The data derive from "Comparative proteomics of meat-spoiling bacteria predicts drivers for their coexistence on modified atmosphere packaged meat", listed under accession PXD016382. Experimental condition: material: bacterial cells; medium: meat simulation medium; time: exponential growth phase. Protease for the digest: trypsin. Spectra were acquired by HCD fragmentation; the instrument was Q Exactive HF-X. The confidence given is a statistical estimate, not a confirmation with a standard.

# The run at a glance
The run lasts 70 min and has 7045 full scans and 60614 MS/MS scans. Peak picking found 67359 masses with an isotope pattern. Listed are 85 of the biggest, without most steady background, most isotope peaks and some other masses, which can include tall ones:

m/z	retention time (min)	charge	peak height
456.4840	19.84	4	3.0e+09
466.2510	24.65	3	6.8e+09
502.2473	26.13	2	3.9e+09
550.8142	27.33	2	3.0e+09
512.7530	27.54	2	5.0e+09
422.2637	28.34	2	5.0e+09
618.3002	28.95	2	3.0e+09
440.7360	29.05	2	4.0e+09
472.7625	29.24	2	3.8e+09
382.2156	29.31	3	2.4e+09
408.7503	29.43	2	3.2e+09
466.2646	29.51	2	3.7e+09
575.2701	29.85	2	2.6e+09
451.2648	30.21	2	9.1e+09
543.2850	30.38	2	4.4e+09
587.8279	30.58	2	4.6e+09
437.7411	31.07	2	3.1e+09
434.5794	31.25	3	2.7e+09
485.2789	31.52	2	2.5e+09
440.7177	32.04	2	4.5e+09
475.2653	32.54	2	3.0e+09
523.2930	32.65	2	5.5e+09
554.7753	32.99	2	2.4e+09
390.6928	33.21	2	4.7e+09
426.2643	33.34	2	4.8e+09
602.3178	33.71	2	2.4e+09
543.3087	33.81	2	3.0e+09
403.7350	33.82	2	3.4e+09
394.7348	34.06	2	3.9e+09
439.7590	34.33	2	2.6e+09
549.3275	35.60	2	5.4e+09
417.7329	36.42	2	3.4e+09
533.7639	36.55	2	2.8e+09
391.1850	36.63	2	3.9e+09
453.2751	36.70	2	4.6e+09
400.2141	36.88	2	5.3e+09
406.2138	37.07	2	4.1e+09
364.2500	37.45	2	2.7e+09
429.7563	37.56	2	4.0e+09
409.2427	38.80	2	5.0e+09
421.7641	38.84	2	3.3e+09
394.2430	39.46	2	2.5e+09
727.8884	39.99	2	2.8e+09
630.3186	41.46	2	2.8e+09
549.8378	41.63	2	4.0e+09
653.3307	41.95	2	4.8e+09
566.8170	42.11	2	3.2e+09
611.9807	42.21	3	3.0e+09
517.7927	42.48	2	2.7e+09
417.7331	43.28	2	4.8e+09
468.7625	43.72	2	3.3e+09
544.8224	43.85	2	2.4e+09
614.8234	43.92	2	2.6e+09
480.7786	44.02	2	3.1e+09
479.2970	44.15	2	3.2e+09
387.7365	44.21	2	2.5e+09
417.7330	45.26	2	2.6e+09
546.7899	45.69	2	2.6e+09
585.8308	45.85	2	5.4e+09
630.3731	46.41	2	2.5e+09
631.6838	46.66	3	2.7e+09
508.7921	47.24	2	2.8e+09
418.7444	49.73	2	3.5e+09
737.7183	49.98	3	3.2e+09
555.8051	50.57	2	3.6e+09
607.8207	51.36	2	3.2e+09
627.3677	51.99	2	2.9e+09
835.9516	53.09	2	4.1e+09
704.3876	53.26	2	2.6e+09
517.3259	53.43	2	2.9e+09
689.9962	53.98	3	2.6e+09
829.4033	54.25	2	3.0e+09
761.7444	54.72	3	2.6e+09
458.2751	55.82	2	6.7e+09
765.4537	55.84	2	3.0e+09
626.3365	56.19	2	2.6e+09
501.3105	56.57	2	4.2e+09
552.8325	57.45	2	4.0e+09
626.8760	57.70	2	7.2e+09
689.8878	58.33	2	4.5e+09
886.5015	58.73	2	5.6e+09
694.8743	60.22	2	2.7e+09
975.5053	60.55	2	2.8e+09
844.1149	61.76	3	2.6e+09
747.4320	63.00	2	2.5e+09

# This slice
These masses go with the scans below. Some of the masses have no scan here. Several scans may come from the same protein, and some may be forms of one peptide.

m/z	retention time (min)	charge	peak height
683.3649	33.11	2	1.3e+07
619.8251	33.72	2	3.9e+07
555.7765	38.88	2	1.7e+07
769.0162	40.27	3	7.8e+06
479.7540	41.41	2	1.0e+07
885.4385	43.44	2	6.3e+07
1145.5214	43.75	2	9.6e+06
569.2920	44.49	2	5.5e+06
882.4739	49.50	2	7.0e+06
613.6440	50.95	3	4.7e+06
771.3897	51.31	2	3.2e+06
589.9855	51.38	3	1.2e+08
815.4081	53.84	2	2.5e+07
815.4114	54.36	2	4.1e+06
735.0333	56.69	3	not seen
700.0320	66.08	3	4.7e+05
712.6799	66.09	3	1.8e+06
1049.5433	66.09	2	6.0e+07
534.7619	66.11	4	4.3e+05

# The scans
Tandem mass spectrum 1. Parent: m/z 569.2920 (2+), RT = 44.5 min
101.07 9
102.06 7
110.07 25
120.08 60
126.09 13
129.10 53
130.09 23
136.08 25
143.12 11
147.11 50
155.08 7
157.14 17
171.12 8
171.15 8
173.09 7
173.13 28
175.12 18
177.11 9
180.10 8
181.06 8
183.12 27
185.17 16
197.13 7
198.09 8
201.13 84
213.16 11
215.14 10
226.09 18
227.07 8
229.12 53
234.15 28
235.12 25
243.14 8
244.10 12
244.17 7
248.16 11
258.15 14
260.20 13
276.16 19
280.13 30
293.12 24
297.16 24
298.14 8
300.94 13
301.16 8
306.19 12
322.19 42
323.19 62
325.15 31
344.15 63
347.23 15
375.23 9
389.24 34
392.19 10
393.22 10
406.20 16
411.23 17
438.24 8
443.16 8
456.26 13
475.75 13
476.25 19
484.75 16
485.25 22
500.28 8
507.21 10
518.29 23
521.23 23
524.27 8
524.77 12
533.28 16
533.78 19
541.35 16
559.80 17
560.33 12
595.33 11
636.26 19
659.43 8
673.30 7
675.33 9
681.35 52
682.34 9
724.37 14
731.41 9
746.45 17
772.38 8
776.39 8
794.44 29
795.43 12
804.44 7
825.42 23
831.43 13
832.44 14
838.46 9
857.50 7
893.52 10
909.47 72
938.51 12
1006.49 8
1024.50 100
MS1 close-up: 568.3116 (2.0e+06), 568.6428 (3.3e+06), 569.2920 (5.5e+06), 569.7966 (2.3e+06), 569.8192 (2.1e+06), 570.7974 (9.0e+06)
Matched peaks:
imm. E 102.06
y1-H2O 129.10
y1-NH3 130.09
imm. Y 136.08
y1 147.11
a2 201.13
b2 229.12
y2-H2O 258.15
y2 276.16
b3 344.15
y3 389.24
int DLY 392.19
int LYE 406.20
y4-H2O 500.28
int DDLY 507.21
y4 518.29
int DLYE 521.23
y5 681.35
y6 794.44
y7 909.47
y8-H2O 1006.49
y8 1024.50
Suggested sequence: IDDLYEIEK
Conf.: fairly confident
Protein: Gluconokinase (gntK, A0A9Q3XST4)

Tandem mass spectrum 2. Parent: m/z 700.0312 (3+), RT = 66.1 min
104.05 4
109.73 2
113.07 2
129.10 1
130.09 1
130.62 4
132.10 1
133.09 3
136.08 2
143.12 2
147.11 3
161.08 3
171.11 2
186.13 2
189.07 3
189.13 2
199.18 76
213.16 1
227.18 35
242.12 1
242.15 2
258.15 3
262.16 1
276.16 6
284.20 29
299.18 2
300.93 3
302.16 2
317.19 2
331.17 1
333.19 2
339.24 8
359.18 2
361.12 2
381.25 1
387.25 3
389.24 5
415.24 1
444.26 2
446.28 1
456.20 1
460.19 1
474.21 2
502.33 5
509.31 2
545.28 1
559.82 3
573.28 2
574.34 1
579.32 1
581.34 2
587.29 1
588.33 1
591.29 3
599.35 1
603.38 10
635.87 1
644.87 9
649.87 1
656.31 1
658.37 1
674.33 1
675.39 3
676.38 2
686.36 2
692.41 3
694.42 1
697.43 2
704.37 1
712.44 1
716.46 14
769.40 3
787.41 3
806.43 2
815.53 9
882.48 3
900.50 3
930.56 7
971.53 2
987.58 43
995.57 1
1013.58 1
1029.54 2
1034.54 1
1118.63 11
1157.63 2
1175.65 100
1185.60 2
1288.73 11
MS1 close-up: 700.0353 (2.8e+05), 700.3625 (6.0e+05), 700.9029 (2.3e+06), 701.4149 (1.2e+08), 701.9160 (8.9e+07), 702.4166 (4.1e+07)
Matched peaks:
imm. M 104.05
imm. Y 136.08
b3-H2O 242.12
y2 262.16
b4 331.17
y3 333.19
y4 446.28
y5 574.34
y6-NH3 658.37
y6 675.39
y7 806.43
y9 1034.54
Suggested sequence: STAALLGTDAYDLMTQIASR
Conf.: fairly confident
Protein: Gluconokinase (gntK, A0A9Q3XST4)

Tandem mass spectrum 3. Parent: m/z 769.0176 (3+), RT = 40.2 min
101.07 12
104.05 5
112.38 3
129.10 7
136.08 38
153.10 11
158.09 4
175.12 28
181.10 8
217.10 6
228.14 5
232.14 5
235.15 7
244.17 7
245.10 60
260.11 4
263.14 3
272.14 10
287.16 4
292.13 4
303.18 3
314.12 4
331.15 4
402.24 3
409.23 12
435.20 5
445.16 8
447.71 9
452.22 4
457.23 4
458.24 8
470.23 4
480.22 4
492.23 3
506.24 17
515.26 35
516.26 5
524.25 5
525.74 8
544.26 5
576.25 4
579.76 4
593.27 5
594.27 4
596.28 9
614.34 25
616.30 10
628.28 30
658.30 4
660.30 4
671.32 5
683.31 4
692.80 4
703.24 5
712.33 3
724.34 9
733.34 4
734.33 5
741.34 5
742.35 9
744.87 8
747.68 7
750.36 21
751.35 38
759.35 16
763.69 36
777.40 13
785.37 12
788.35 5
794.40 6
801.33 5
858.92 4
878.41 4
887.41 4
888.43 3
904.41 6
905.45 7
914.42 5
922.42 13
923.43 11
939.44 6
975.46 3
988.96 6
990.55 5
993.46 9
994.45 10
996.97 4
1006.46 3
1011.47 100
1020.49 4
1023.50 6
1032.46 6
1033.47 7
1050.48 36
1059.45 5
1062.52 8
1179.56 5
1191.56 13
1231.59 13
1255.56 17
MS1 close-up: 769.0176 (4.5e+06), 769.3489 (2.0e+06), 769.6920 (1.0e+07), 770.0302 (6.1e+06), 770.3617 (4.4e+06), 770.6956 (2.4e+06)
Matched peaks:
imm. Q 101.07
imm. M 104.05
imm. Y 136.08
y1-NH3 158.09
y1 175.12
a2 235.15
b2 263.14
y3 409.23
b4 457.23
y8(2+) 506.24
y4 524.25
b9(2+) 525.74
b5 544.26
y9(2+) 579.76
y10-CH4SO(2+) 596.28
y10(2+) 628.28
b6 658.30
y5 671.32
y11-H2O(2+) 683.31
b7-H2O 741.34
parent-CH4SO(3+) 747.68
b7 759.35
y6 785.37
b8-H2O 904.41
y7 914.42
b8 922.42
y8-H2O 993.46
y8 1011.47
b9-H2O 1032.46
b9-H2O 13C 1033.47
b9 1050.48
y10-CH4SO 1191.56
y10 1255.56
Suggested sequence: YVGHSNTYQPM[+15.9949]PENFDAYR
Conf.: confident
Protein: Gluconokinase (gntK, A0A9Q3XST4)

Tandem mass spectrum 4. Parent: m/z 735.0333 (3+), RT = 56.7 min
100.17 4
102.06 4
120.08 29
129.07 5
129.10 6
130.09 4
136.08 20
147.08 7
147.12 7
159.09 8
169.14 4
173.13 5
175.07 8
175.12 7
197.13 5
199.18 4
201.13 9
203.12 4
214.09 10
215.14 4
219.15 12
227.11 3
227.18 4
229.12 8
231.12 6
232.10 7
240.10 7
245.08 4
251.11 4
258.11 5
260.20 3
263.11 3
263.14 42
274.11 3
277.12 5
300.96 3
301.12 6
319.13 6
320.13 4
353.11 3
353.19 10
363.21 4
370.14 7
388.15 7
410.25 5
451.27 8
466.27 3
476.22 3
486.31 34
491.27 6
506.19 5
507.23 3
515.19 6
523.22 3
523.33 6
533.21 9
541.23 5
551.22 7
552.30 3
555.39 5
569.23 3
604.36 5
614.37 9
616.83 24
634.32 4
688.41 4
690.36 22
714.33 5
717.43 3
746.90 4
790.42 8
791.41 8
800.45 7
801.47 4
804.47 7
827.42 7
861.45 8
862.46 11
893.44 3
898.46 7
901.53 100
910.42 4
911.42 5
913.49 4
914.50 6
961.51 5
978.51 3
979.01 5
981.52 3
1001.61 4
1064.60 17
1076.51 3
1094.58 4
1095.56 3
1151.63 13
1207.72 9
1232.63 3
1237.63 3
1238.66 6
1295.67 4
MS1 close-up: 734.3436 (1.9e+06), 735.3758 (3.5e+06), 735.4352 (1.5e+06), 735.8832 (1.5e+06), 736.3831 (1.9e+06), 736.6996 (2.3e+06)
Matched peaks:
imm. E 102.06
imm. F 120.08
a2 147.08
imm. W 159.09
b2 175.07
y1 175.12
y4 486.31
y5 614.37
b7 714.33
y6 800.45
b8 827.42
b9 898.46
y7 914.50
Suggested sequence: SSAMHSLIAFDENWQPLTR
Conf.: fairly confident
Protein: Gluconokinase (gntK, A0A9Q3XST4)

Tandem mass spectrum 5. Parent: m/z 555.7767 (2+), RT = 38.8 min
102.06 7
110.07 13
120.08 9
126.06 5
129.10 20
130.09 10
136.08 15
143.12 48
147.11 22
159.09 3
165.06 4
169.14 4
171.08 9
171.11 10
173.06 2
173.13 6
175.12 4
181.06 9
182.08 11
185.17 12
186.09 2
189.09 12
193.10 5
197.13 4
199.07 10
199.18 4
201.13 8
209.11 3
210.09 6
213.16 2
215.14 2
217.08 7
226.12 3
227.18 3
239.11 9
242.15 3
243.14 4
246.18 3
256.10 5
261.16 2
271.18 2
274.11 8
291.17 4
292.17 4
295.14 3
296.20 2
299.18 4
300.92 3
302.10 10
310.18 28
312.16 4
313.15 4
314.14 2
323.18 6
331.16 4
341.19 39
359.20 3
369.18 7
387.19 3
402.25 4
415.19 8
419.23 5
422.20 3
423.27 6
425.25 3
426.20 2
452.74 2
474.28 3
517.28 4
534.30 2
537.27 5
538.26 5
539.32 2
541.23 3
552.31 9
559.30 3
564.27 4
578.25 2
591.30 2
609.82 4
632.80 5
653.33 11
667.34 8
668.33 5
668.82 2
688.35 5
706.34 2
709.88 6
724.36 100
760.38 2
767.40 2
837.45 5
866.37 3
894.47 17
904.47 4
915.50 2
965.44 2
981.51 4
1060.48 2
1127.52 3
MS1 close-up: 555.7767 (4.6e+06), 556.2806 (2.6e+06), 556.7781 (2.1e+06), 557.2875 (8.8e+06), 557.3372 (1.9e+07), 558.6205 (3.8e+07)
Matched peaks:
a1 102.06
y1-H2O 129.10
y1-NH3 130.09
imm. Y 136.08
int GL-CO 143.12
y1 147.11
int GL 171.11
int GD 173.06
a2 189.09
b2-H2O 199.07
int EI-CO 215.14
b2 217.08
int EI 243.14
b3-H2O 256.10
b3 274.11
y2-H2O 292.17
int GDE 302.10
y2 310.18
a4 359.20
b4-H2O 369.18
b4 387.19
int LGDE 415.19
y7(2+) 419.23
y3 423.27
b5-H2O 426.20
y4-H2O 534.30
b6-H2O 541.23
y4 552.31
y5 667.34
y6 724.36
y7 837.45
y8 894.47
y9 981.51
Suggested sequence: ESGLGDEIYK
Conf.: tentative
Also possible: ESGIGDEIYK (tentative)
I/L variants: identical fragment masses.
Protein: Gluconokinase (gntK, A0A9Q3XST4)

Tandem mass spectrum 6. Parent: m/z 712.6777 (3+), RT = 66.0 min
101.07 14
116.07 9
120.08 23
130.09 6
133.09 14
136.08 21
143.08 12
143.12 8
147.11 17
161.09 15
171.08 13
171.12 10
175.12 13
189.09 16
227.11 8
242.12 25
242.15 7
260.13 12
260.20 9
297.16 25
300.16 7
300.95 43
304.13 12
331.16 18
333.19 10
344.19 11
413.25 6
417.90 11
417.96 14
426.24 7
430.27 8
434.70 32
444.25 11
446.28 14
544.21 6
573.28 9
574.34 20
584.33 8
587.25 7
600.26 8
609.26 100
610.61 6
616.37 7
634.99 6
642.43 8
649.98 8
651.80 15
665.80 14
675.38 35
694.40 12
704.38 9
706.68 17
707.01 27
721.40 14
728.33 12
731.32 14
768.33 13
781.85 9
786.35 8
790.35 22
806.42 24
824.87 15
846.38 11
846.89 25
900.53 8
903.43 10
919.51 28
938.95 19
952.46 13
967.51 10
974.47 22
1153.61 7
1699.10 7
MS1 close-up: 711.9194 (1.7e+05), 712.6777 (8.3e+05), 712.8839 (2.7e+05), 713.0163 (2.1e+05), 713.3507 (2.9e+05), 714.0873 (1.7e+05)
Against scan 2, the neutral mass is about 37.94 Da heavier. Recurring here: scan 2's b4, y3, y4, y5, y6 and y7.
Matched peaks:
imm. Q 101.07
imm. Y 136.08
a2 161.09
b2-H2O 171.08
y1 175.12
b2 189.09
b3-H2O 242.12
b3 260.13
b4 331.16
y3 333.19
b5-H2O 426.24
b5 444.25
y4 446.28
y5 574.34
y18(3+) 649.98
y6 675.38
parent-H2O(3+) 706.68
parent-NH3(3+) 707.01
y14(2+) 790.35
y7 806.42
y15(2+) 846.89
y16(2+) 903.43
y8 919.51
y17(2+) 938.95
y18(2+) 974.47
Suggested sequence: STAALLGTDAYDLMTQIASR and a calcium ion in place of two protons (+37.947 Da), position not fixed by the fragments
Conf.: fairly confident
Protein: Gluconokinase (gntK, A0A9Q3XST4)

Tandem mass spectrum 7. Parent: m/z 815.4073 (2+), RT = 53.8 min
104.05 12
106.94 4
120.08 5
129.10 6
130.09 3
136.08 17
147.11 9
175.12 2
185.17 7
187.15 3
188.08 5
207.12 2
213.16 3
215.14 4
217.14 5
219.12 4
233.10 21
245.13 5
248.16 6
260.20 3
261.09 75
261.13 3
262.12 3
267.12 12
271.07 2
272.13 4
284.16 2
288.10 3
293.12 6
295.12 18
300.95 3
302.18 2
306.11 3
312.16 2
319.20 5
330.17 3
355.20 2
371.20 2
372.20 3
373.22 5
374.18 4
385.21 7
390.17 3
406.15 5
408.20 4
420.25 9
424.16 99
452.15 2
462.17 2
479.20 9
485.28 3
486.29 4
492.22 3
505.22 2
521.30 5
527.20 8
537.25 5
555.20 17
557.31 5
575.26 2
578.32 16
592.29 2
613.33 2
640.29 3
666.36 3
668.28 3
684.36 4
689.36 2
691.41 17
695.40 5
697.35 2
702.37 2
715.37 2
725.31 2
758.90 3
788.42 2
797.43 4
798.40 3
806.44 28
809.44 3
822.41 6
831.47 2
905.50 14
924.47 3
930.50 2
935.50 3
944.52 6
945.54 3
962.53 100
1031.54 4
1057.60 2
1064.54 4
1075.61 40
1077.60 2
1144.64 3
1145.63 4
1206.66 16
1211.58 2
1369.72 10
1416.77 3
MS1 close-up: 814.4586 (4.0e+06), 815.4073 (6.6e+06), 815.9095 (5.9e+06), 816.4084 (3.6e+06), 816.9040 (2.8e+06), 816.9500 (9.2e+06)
Matched peaks:
imm. M 104.05
y1-H2O 129.10
y1-NH3 130.09
imm. Y 136.08
y1 147.11
int MI-CO 217.14
a2 233.10
int MI 245.13
y2 248.16
b2 261.09
int YM-CO 267.12
int GVD 272.13
int EY 293.12
int YM 295.12
y3-NH3 302.18
y3 319.20
int LGTT 373.22
int IGVD 385.21
b3-H2O 406.15
int YMI 408.20
y4 420.25
b3 424.16
y5 521.30
a4 527.20
int EYMI 537.25
b4 555.20
y6 578.32
a5 640.29
b5 668.28
y7 691.41
b6 725.31
y8-H2O 788.42
y8 806.44
y9 905.50
y10-H2O 944.52
y10 962.53
y11-H2O 1057.60
y11 1075.61
y12 1206.66
y13 1369.72
Suggested sequence: MEYMIGVDLGTTATK
Conf.: confident
Protein: Gluconokinase (gntK, A0A9Q3XST4)

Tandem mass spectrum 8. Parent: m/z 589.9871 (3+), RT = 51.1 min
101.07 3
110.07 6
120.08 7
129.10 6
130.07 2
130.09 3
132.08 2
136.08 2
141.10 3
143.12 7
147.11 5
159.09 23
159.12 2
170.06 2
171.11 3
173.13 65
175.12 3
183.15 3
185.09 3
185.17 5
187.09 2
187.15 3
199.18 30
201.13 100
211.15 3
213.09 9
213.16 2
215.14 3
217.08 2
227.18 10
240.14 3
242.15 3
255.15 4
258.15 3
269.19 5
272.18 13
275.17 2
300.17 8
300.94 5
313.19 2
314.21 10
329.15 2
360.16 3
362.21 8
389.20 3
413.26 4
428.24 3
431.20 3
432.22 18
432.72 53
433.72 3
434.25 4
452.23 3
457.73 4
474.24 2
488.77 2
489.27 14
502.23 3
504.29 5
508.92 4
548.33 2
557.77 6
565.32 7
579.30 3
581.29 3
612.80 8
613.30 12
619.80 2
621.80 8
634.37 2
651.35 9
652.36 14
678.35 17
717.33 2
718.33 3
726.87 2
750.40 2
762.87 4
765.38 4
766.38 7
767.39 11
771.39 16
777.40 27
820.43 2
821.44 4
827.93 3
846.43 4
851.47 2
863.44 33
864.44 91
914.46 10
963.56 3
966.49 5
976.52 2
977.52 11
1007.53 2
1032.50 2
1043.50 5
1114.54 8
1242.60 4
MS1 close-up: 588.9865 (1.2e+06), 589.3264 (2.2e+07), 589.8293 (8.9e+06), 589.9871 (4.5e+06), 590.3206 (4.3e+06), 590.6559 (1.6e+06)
Matched peaks:
imm. Q 101.07
imm. H 110.07
imm. Y 136.08
imm. W 159.09
y1 175.12
a2 199.18
b2 227.18
int LQA 313.19
int QAE 329.15
y6(2+) 389.20
b3 413.26
int WLQ 428.24
y3 452.23
y7(2+) 457.73
y9(2+) 557.77
y4 565.32
y10-H2O(2+) 612.80
y10-NH3(2+) 613.30
y10(2+) 621.80
y11(2+) 678.35
y12-NH3(2+) 762.87
y12(2+) 771.39
y6 777.40
y13(2+) 827.93
y7 914.46
y8 1043.50
y9 1114.54
y10 1242.60
Suggested sequence: LLWLQAEHPDIYNR
Conf.: tentative
Also possible: ILWLQAEHPDIYNR (tentative)
I/L variants: identical fragment masses.
Protein: Gluconokinase (gntK, A0A9Q3XST4)
Another precursor seems to contribute: SLLPDFAASQK (2+), giving y1 147.11, b2 201.13, y2 275.17, b3 314.21, y3 362.21, y5 504.29, y6 651.35, y7 766.38, y8 863.44, y9 976.52

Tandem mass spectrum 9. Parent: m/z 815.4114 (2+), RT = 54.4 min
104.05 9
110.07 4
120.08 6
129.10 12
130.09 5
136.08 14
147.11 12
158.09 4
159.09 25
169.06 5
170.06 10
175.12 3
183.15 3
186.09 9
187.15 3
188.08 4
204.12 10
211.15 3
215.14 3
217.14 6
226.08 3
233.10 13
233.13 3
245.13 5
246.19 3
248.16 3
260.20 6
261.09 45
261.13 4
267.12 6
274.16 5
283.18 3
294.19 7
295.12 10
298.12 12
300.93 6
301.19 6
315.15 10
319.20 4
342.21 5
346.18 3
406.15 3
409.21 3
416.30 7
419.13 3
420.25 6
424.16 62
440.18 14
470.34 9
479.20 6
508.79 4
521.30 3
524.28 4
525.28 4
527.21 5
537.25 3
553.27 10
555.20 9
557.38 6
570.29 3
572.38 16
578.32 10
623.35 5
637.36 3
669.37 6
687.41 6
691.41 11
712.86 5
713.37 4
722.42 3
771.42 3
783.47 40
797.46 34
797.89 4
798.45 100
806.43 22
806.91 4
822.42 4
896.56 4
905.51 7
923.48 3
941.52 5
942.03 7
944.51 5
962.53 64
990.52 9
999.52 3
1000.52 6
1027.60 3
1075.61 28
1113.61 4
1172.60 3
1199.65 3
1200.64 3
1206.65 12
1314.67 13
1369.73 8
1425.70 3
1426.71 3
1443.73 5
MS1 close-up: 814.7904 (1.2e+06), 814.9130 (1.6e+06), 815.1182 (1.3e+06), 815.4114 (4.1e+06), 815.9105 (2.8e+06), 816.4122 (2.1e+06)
Same precursor as scan 7. Shared peaks include scan 7's y6, y7, y8, y9, y10, y11, y12 and y13.
Matched peaks:
imm. M 104.05
y1-H2O 129.10
y1-NH3 130.09
imm. Y 136.08
y1 147.11
a2 233.10
y2 248.16
b2 261.09
y3-H2O 301.19
y3 319.20
b3-H2O 406.15
y4 420.25
b3 424.16
y5 521.30
a4 527.21
int EYMI 537.25
b4 555.20
y6 578.32
y7 691.41
y8 806.43
y9 905.51
y10-H2O 944.51
y10 962.53
y11 1075.61
y12 1206.65
y13 1369.73
Suggested sequence: MEYMIGVDLGTTATK
Conf.: confident
Protein: Gluconokinase (gntK, A0A9Q3XST4)

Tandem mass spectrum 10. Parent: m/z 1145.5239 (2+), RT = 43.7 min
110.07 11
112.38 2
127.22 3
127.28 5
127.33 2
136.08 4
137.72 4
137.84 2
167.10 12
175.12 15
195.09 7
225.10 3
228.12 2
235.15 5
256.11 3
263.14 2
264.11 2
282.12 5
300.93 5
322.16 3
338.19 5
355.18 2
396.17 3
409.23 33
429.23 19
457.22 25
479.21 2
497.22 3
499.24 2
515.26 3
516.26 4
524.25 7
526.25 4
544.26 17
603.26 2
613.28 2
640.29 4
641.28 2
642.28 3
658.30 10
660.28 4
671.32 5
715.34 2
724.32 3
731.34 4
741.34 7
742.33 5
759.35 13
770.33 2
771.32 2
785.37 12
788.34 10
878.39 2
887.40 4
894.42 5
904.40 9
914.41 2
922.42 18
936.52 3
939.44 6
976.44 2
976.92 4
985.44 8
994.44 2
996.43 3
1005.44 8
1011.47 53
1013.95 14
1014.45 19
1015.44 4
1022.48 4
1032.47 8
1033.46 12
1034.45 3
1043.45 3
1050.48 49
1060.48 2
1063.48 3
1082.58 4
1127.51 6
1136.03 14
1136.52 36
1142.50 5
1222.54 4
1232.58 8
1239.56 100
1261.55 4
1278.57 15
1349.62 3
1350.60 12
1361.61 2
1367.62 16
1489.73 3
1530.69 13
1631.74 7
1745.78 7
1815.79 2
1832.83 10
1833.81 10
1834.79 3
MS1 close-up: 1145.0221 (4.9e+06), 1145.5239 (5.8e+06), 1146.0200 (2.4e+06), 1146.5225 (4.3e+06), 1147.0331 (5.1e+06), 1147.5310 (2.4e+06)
Matched peaks:
imm. H 110.07
imm. Y 136.08
int GH-CO 167.10
y1 175.12
int GH 195.09
int HS 225.10
a2 235.15
b2 263.14
int GHS-H2O 264.11
int GHS 282.12
y2 338.19
int GHSN 396.17
y3 409.23
a4 429.23
b4 457.22
a5 516.26
y4 524.25
b5-H2O 526.25
b5 544.26
b6-H2O 640.29
b6 658.30
y5 671.32
b7-H2O 741.34
b7-NH3 742.33
b7 759.35
y6 785.37
a8 894.42
b8-H2O 904.40
y7 914.41
b8 922.42
b17(2+) 976.44
y16-NH3(2+) 976.92
y16(2+) 985.44
y8-NH3 994.44
y17-NH3(2+) 1005.44
y8 1011.47
y17(2+) 1013.95
y17(2+) 13C 1014.45
a9 1022.48
b9-H2O 1032.47
b9-NH3 1033.46
b9 1050.48
y18(2+) 1063.48
y9 1142.50
y10-NH3 1222.54
y10 1239.56
b11-NH3 1261.55
b11 1278.57
y11-H2O 1349.62
y11-NH3 1350.60
y11 1367.62
y12 1530.69
y13 1631.74
y14 1745.78
y15-NH3 1815.79
y15 1832.83
Suggested sequence: YVGHSNTYQPMPENFDAYR isolated at M+1
Conf.: confident
Protein: Gluconokinase (gntK, A0A9Q3XST4)

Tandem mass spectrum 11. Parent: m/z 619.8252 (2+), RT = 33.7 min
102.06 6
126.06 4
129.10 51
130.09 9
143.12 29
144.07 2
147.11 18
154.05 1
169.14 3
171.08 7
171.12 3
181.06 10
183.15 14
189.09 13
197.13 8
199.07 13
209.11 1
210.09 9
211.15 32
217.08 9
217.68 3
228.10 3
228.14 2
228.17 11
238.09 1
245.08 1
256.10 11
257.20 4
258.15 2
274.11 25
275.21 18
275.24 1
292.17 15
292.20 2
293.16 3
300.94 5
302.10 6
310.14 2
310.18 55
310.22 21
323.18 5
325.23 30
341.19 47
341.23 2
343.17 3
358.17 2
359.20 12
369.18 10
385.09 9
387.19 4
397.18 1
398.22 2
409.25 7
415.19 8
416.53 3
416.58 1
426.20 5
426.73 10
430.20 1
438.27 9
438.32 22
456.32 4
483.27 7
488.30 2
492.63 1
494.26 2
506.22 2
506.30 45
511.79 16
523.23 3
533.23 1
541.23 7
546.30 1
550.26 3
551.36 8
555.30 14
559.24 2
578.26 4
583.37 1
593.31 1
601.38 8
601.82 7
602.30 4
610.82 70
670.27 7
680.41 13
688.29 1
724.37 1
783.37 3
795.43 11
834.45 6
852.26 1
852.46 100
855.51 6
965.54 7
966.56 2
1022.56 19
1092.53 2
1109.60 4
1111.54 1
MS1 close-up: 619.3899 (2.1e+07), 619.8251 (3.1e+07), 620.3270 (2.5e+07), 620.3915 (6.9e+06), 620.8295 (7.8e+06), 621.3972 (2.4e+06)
Matched peaks:
a1 102.06
y1-H2O 129.10
y1-NH3 130.09
int GL-CO 143.12
y1 147.11
int GL 171.12
a2 189.09
b2-H2O 199.07
b2 217.08
int GLG 228.14
int DE 245.08
b3-H2O 256.10
y2-H2O 257.20
int SGL 258.15
b3 274.11
y2 275.21
int YK 292.17
int GDE 302.10
int GLGD 343.17
int DEI 358.17
a4 359.20
b4-H2O 369.18
b4 387.19
int LGDE 415.19
b5-H2O 426.20
y7(2+) 426.73
y3 438.27
y8(2+) 483.27
y9(2+) 511.79
b6-H2O 541.23
y10-H2O(2+) 546.30
y4 551.36
y10(2+) 555.30
b6 559.24
parent-H2O(2+) 610.82
b7-H2O 670.27
y5 680.41
b7 688.29
y6 795.43
y7-H2O 834.45
y7 852.46
y8 965.54
y9 1022.56
b10 1092.53
y10 1109.60
Suggested sequence: ESGLGDEIYKK
Conf.: tentative
Also possible: ESGIGDEIYKK (tentative)
I/L variants: identical fragment masses.
Protein: Gluconokinase (gntK, A0A9Q3XST4)

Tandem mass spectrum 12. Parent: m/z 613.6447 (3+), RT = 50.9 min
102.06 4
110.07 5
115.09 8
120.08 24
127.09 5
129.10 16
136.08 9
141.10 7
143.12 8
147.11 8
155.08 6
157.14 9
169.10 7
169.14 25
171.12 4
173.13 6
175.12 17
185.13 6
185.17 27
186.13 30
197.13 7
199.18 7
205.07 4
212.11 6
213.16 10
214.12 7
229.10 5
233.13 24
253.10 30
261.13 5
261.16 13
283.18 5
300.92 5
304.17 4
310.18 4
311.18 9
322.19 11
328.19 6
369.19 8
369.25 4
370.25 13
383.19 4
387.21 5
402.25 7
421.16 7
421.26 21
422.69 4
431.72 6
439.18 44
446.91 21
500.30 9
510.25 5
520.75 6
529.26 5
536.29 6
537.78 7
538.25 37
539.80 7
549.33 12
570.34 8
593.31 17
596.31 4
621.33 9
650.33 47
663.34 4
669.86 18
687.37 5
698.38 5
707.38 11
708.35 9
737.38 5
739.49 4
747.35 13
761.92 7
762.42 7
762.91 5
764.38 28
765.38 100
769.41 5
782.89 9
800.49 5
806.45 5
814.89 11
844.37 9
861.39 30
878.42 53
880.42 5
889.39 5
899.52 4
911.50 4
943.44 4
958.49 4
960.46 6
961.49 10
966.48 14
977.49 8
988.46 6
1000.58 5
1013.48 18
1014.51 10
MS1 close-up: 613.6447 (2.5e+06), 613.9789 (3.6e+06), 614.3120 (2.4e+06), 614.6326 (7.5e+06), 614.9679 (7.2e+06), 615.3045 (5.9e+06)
Matched peaks:
imm. H 110.07
imm. F 120.08
int GP-CO 127.09
int IG-CO 143.12
int GP 155.08
int PV-CO 169.14
int IG 171.12
y1 175.12
int VI-CO 185.17
int VN-CO 186.13
int PV 197.13
int GGP 212.11
int VI 213.16
int VN 214.12
int NN 229.10
b2 253.10
int PVN 311.18
y2 322.19
b7(2+) 383.19
b3-H2O 421.16
y3 421.26
b8(2+) 431.72
b3 439.18
a4 510.25
y4 536.29
y10(2+) 537.78
b4 538.25
y5 593.31
y6 650.33
b6 708.35
a7 737.38
y7 764.38
b7 765.38
y8-NH3 861.39
y8 878.42
y9-NH3 960.46
b9 961.49
y9 977.49
Suggested sequence: DHWVIGGPVNNGGDVFR
Conf.: confident
Protein: Gluconokinase (gntK, A0A9Q3XST4)

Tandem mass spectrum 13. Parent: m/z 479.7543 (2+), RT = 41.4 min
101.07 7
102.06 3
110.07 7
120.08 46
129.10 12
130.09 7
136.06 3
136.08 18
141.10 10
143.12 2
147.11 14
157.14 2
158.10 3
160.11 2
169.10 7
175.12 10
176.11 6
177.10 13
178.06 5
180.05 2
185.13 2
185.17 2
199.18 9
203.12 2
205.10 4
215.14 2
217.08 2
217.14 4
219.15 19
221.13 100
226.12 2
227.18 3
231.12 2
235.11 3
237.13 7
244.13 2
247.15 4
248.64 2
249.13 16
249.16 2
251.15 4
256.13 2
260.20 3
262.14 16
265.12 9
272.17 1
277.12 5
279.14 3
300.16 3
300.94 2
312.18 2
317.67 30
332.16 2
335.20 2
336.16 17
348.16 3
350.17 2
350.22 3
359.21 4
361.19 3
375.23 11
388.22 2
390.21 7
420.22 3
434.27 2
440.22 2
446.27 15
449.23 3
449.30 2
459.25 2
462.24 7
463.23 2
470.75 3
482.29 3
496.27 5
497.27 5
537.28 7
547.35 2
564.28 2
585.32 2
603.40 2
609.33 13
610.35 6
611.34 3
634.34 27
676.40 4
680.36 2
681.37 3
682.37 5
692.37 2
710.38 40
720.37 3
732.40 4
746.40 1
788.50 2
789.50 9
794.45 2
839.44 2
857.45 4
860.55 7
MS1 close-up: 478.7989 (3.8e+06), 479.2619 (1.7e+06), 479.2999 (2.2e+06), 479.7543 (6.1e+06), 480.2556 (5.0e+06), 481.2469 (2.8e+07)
Matched peaks:
imm. F 120.08
y1-H2O 129.10
y1-NH3 130.09
imm. Y 136.08
y1 147.11
int AL-CO 157.14
int AL 185.13
a2 221.13
b2-H2O 231.12
int YA 235.11
int TY-CO 237.13
y2-H2O 244.13
b2 249.13
y2 262.14
int TY 265.12
int ALD 300.16
b3-H2O 332.16
int TYA 336.16
b3 350.17
y3 375.23
y7-H2O(2+) 420.22
y4 446.27
parent-H2O(2+) 470.75
y5 609.33
y6-H2O 692.37
y6 710.38
y7-H2O 839.44
y7 857.45
Suggested sequence: TFTYALDK
Conf.: confident
Protein: Gluconokinase (gntK, A0A9Q3XST4)

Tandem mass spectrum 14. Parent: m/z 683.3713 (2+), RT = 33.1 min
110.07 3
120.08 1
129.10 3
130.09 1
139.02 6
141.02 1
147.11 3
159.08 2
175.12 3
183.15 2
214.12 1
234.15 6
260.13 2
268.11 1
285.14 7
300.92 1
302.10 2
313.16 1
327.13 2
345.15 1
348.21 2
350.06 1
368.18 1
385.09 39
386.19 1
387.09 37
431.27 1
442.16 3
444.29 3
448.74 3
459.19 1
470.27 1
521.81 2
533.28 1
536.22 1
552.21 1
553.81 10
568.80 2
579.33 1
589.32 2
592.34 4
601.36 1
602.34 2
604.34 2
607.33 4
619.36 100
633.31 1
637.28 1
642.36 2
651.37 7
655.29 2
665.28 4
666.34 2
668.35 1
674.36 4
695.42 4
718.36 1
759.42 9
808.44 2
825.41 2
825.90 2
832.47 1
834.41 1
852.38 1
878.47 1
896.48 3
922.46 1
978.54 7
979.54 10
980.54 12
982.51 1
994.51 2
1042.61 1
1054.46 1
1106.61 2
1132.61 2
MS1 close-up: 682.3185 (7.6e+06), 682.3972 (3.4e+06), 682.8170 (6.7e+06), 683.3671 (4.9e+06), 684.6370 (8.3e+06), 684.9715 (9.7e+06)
Matched peaks:
imm. H 110.07
y1-H2O 129.10
y1-NH3 130.09
y1 147.11
b2 159.08
y2 234.15
b3 260.13
y4 444.29
y8(2+) 448.74
b5 470.27
y10-CH4SO(2+) 521.81
y10(2+) 553.81
a6 579.33
b6-H2O 589.32
y11(2+) 604.34
b6 607.33
parent-CH4SO(2+) 651.37
parent-H2O(2+) 674.36
y7-CH4SO 695.42
y7 759.42
y8-H2O 878.47
y8 896.48
b9 922.46
y10 1106.61
b11 1132.61
Suggested sequence: TGTPIHPM[+15.9949]APLSK
Conf.: fairly confident
Also possible: TGTPIHPMSPLSK (doubtful)
Different peptides fit this precursor.
Protein: Gluconokinase (gntK, A0A9Q3XST4)

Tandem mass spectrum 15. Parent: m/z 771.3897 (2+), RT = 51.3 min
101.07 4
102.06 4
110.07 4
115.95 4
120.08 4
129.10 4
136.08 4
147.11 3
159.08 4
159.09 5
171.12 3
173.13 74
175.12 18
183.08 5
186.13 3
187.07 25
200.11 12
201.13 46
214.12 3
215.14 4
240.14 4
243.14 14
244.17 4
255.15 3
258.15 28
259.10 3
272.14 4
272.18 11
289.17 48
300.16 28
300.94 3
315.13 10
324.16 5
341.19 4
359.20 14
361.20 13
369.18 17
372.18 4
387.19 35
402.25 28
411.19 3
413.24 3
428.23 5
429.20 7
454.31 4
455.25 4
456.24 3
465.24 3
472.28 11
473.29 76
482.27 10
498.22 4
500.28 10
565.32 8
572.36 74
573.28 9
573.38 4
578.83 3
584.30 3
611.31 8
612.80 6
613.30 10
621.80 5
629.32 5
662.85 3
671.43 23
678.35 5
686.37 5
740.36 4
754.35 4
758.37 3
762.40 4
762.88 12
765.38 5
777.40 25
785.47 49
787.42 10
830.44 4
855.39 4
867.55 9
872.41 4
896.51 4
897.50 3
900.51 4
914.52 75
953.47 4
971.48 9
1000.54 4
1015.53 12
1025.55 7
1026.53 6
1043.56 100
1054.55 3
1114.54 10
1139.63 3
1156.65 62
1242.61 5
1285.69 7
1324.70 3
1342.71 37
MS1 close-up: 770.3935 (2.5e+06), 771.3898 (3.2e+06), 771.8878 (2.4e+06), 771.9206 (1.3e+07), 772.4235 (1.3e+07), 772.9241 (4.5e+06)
Matched peaks:
imm. Q 101.07
imm. E 102.06
imm. H 110.07
imm. Y 136.08
imm. W 159.09
y1 175.12
y2-NH3 272.14
a2 272.18
y2 289.17
b3 428.23
y4 565.32
y10-H2O(2+) 612.80
y10-NH3(2+) 613.30
y10(2+) 621.80
y11(2+) 678.35
b6 765.38
y6 777.40
y9 1114.54
y10 1242.61
Suggested sequence: WLQAEHPDIYNR
Conf.: tentative
Protein: Gluconokinase (gntK, A0A9Q3XST4), if the peptide is right

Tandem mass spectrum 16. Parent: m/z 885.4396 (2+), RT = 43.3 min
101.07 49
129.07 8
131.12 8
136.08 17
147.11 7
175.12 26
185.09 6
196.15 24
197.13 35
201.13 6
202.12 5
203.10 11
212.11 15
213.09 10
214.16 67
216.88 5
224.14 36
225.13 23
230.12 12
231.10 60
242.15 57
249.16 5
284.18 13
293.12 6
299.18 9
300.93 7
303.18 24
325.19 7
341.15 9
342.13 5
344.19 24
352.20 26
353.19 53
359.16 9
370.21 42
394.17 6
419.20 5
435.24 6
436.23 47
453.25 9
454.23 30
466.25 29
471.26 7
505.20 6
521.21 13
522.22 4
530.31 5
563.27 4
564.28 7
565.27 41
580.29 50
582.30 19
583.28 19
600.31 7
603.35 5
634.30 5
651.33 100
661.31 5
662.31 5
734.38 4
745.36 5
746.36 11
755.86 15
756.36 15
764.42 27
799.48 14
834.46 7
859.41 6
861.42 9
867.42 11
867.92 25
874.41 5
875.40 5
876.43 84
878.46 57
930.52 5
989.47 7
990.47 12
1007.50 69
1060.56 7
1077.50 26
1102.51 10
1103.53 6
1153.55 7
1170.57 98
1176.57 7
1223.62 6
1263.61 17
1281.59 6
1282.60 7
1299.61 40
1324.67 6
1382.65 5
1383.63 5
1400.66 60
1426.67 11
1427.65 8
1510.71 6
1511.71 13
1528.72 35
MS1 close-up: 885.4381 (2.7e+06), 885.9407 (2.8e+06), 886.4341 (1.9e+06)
Matched peaks:
a1 101.07
imm. Y 136.08
y1 175.12
int QT-CO 202.12
int TE-CO 203.10
int QT-H2O 212.11
int TE-H2O 213.09
a2 214.16
b2-H2O 224.14
b2-NH3 225.13
int QT 230.12
int TE 231.10
b2 242.15
int EY 293.12
int NIA 299.18
y2 303.18
int QTE-H2O 341.15
b3-H2O 352.20
b3-NH3 353.19
int QTE 359.16
b3 370.21
int TEY 394.17
b4-H2O 453.25
b4-NH3 454.23
y3 466.25
b4 471.26
int QTEY 522.22
y4-NH3 563.27
y4 580.29
b5-H2O 582.30
b5-NH3 583.28
b5 600.31
y5-NH3 634.30
y5 651.33
b6-H2O 745.36
y12-H2O(2+) 755.86
y12-H2O(2+) 13C 756.36
y6 764.42
b7-H2O 874.41
b7-NH3 875.40
parent-H2O(2+) 876.43
y7 878.46
y8-NH3 990.47
y8 1007.50
b9-NH3 1102.51
y9-NH3 1153.55
y9 1170.57
y10-H2O 1281.59
y10-NH3 1282.60
y10 1299.61
y11-H2O 1382.65
y11-NH3 1383.63
y11 1400.66
y12-H2O 1510.71
y12 1528.72
Suggested sequence: QLQTEYENIANYQR
Conf.: confident
Protein: Gluconokinase (gntK, A0A9Q3XST4)

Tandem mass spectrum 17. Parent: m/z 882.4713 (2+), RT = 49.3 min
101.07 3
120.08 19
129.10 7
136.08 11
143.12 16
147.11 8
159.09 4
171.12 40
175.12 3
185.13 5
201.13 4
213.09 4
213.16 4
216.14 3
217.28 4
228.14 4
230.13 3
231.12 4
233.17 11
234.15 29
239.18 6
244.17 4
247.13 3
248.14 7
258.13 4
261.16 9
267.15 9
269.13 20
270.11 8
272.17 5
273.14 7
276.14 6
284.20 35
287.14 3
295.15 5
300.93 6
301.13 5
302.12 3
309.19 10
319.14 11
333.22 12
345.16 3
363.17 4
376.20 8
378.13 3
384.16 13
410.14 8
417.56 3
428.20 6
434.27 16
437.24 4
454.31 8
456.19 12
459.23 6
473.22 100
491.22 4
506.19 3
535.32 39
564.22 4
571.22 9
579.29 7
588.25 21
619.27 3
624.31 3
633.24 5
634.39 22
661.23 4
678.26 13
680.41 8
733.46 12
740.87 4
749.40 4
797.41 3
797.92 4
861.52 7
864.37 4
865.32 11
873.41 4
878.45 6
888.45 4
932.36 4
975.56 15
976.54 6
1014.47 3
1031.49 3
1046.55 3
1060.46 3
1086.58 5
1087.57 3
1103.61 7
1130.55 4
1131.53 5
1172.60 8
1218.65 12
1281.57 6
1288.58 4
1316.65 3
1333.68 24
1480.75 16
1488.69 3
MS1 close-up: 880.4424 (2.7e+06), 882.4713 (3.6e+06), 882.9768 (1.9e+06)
Matched peaks:
imm. Q 101.07
imm. F 120.08
y1-H2O 129.10
a2 143.12
y1 147.11
b2 171.12
y2-H2O 216.14
y2 234.15
b3 284.20
y3 333.22
int FDD 378.13
y4 434.27
int LFDD 491.22
int FDDQ 506.19
y5 535.32
y6 634.39
y7 733.46
y13(2+) 740.87
y14(2+) 797.41
y8 861.52
y9 975.56
b9-NH3 1014.47
b9 1031.49
y10-NH3 1086.58
y10 1103.61
y11 1218.65
y12-NH3 1316.65
y12 1333.68
y13 1480.75
Suggested sequence: AVLFDDQNQVVTTVSK
Conf.: confident
Protein: Gluconokinase (gntK, A0A9Q3XST4)

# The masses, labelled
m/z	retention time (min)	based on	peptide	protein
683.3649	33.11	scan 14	TGTPIHPM[+15.9949]APLSK	gntK
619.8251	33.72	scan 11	ESGLGDEIYKK (I or L uncertain)	gntK
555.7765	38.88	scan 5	ESGLGDEIYK (I or L uncertain)	gntK
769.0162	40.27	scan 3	YVGHSNTYQPM[+15.9949]PENFDAYR	gntK
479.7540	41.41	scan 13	TFTYALDK	gntK
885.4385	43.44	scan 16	QLQTEYENIANYQR	gntK
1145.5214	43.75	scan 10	YVGHSNTYQPMPENFDAYR isolated at M+1	gntK
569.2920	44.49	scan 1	IDDLYEIEK	gntK
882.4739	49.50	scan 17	AVLFDDQNQVVTTVSK	gntK
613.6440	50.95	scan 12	DHWVIGGPVNNGGDVFR	gntK
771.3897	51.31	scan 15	WLQAEHPDIYNR (uncertain)	gntK, if the peptide is right
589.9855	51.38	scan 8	LLWLQAEHPDIYNR (I or L uncertain)	gntK
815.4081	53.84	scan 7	MEYMIGVDLGTTATK	gntK
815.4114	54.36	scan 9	MEYMIGVDLGTTATK	gntK
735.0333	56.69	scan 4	SSAMHSLIAFDENWQPLTR	gntK
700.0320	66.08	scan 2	STAALLGTDAYDLMTQIASR	gntK
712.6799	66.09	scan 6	STAALLGTDAYDLMTQIASR with a calcium ion in place of two protons (+37.947 Da); the site is not settled	gntK
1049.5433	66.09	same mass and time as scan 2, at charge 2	STAALLGTDAYDLMTQIASR	gntK
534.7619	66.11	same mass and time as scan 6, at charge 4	STAALLGTDAYDLMTQIASR and a calcium ion in place of two protons (+37.947 Da), position not fixed by the fragments	gntK

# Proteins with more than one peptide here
- Scans 1, 2, 3, 4, 5, 6, 7, 8, 9, 10, 11, 12, 13, 14, 16 and 17: 13 peptides of Gluconokinase (gntK, A0A9Q3XST4). These scans cover residues 1-31, 79-97, 115-152, 282-306, 318-337, 456-483 and 495-508 of its 512 residues. Scan 15 may belong here too.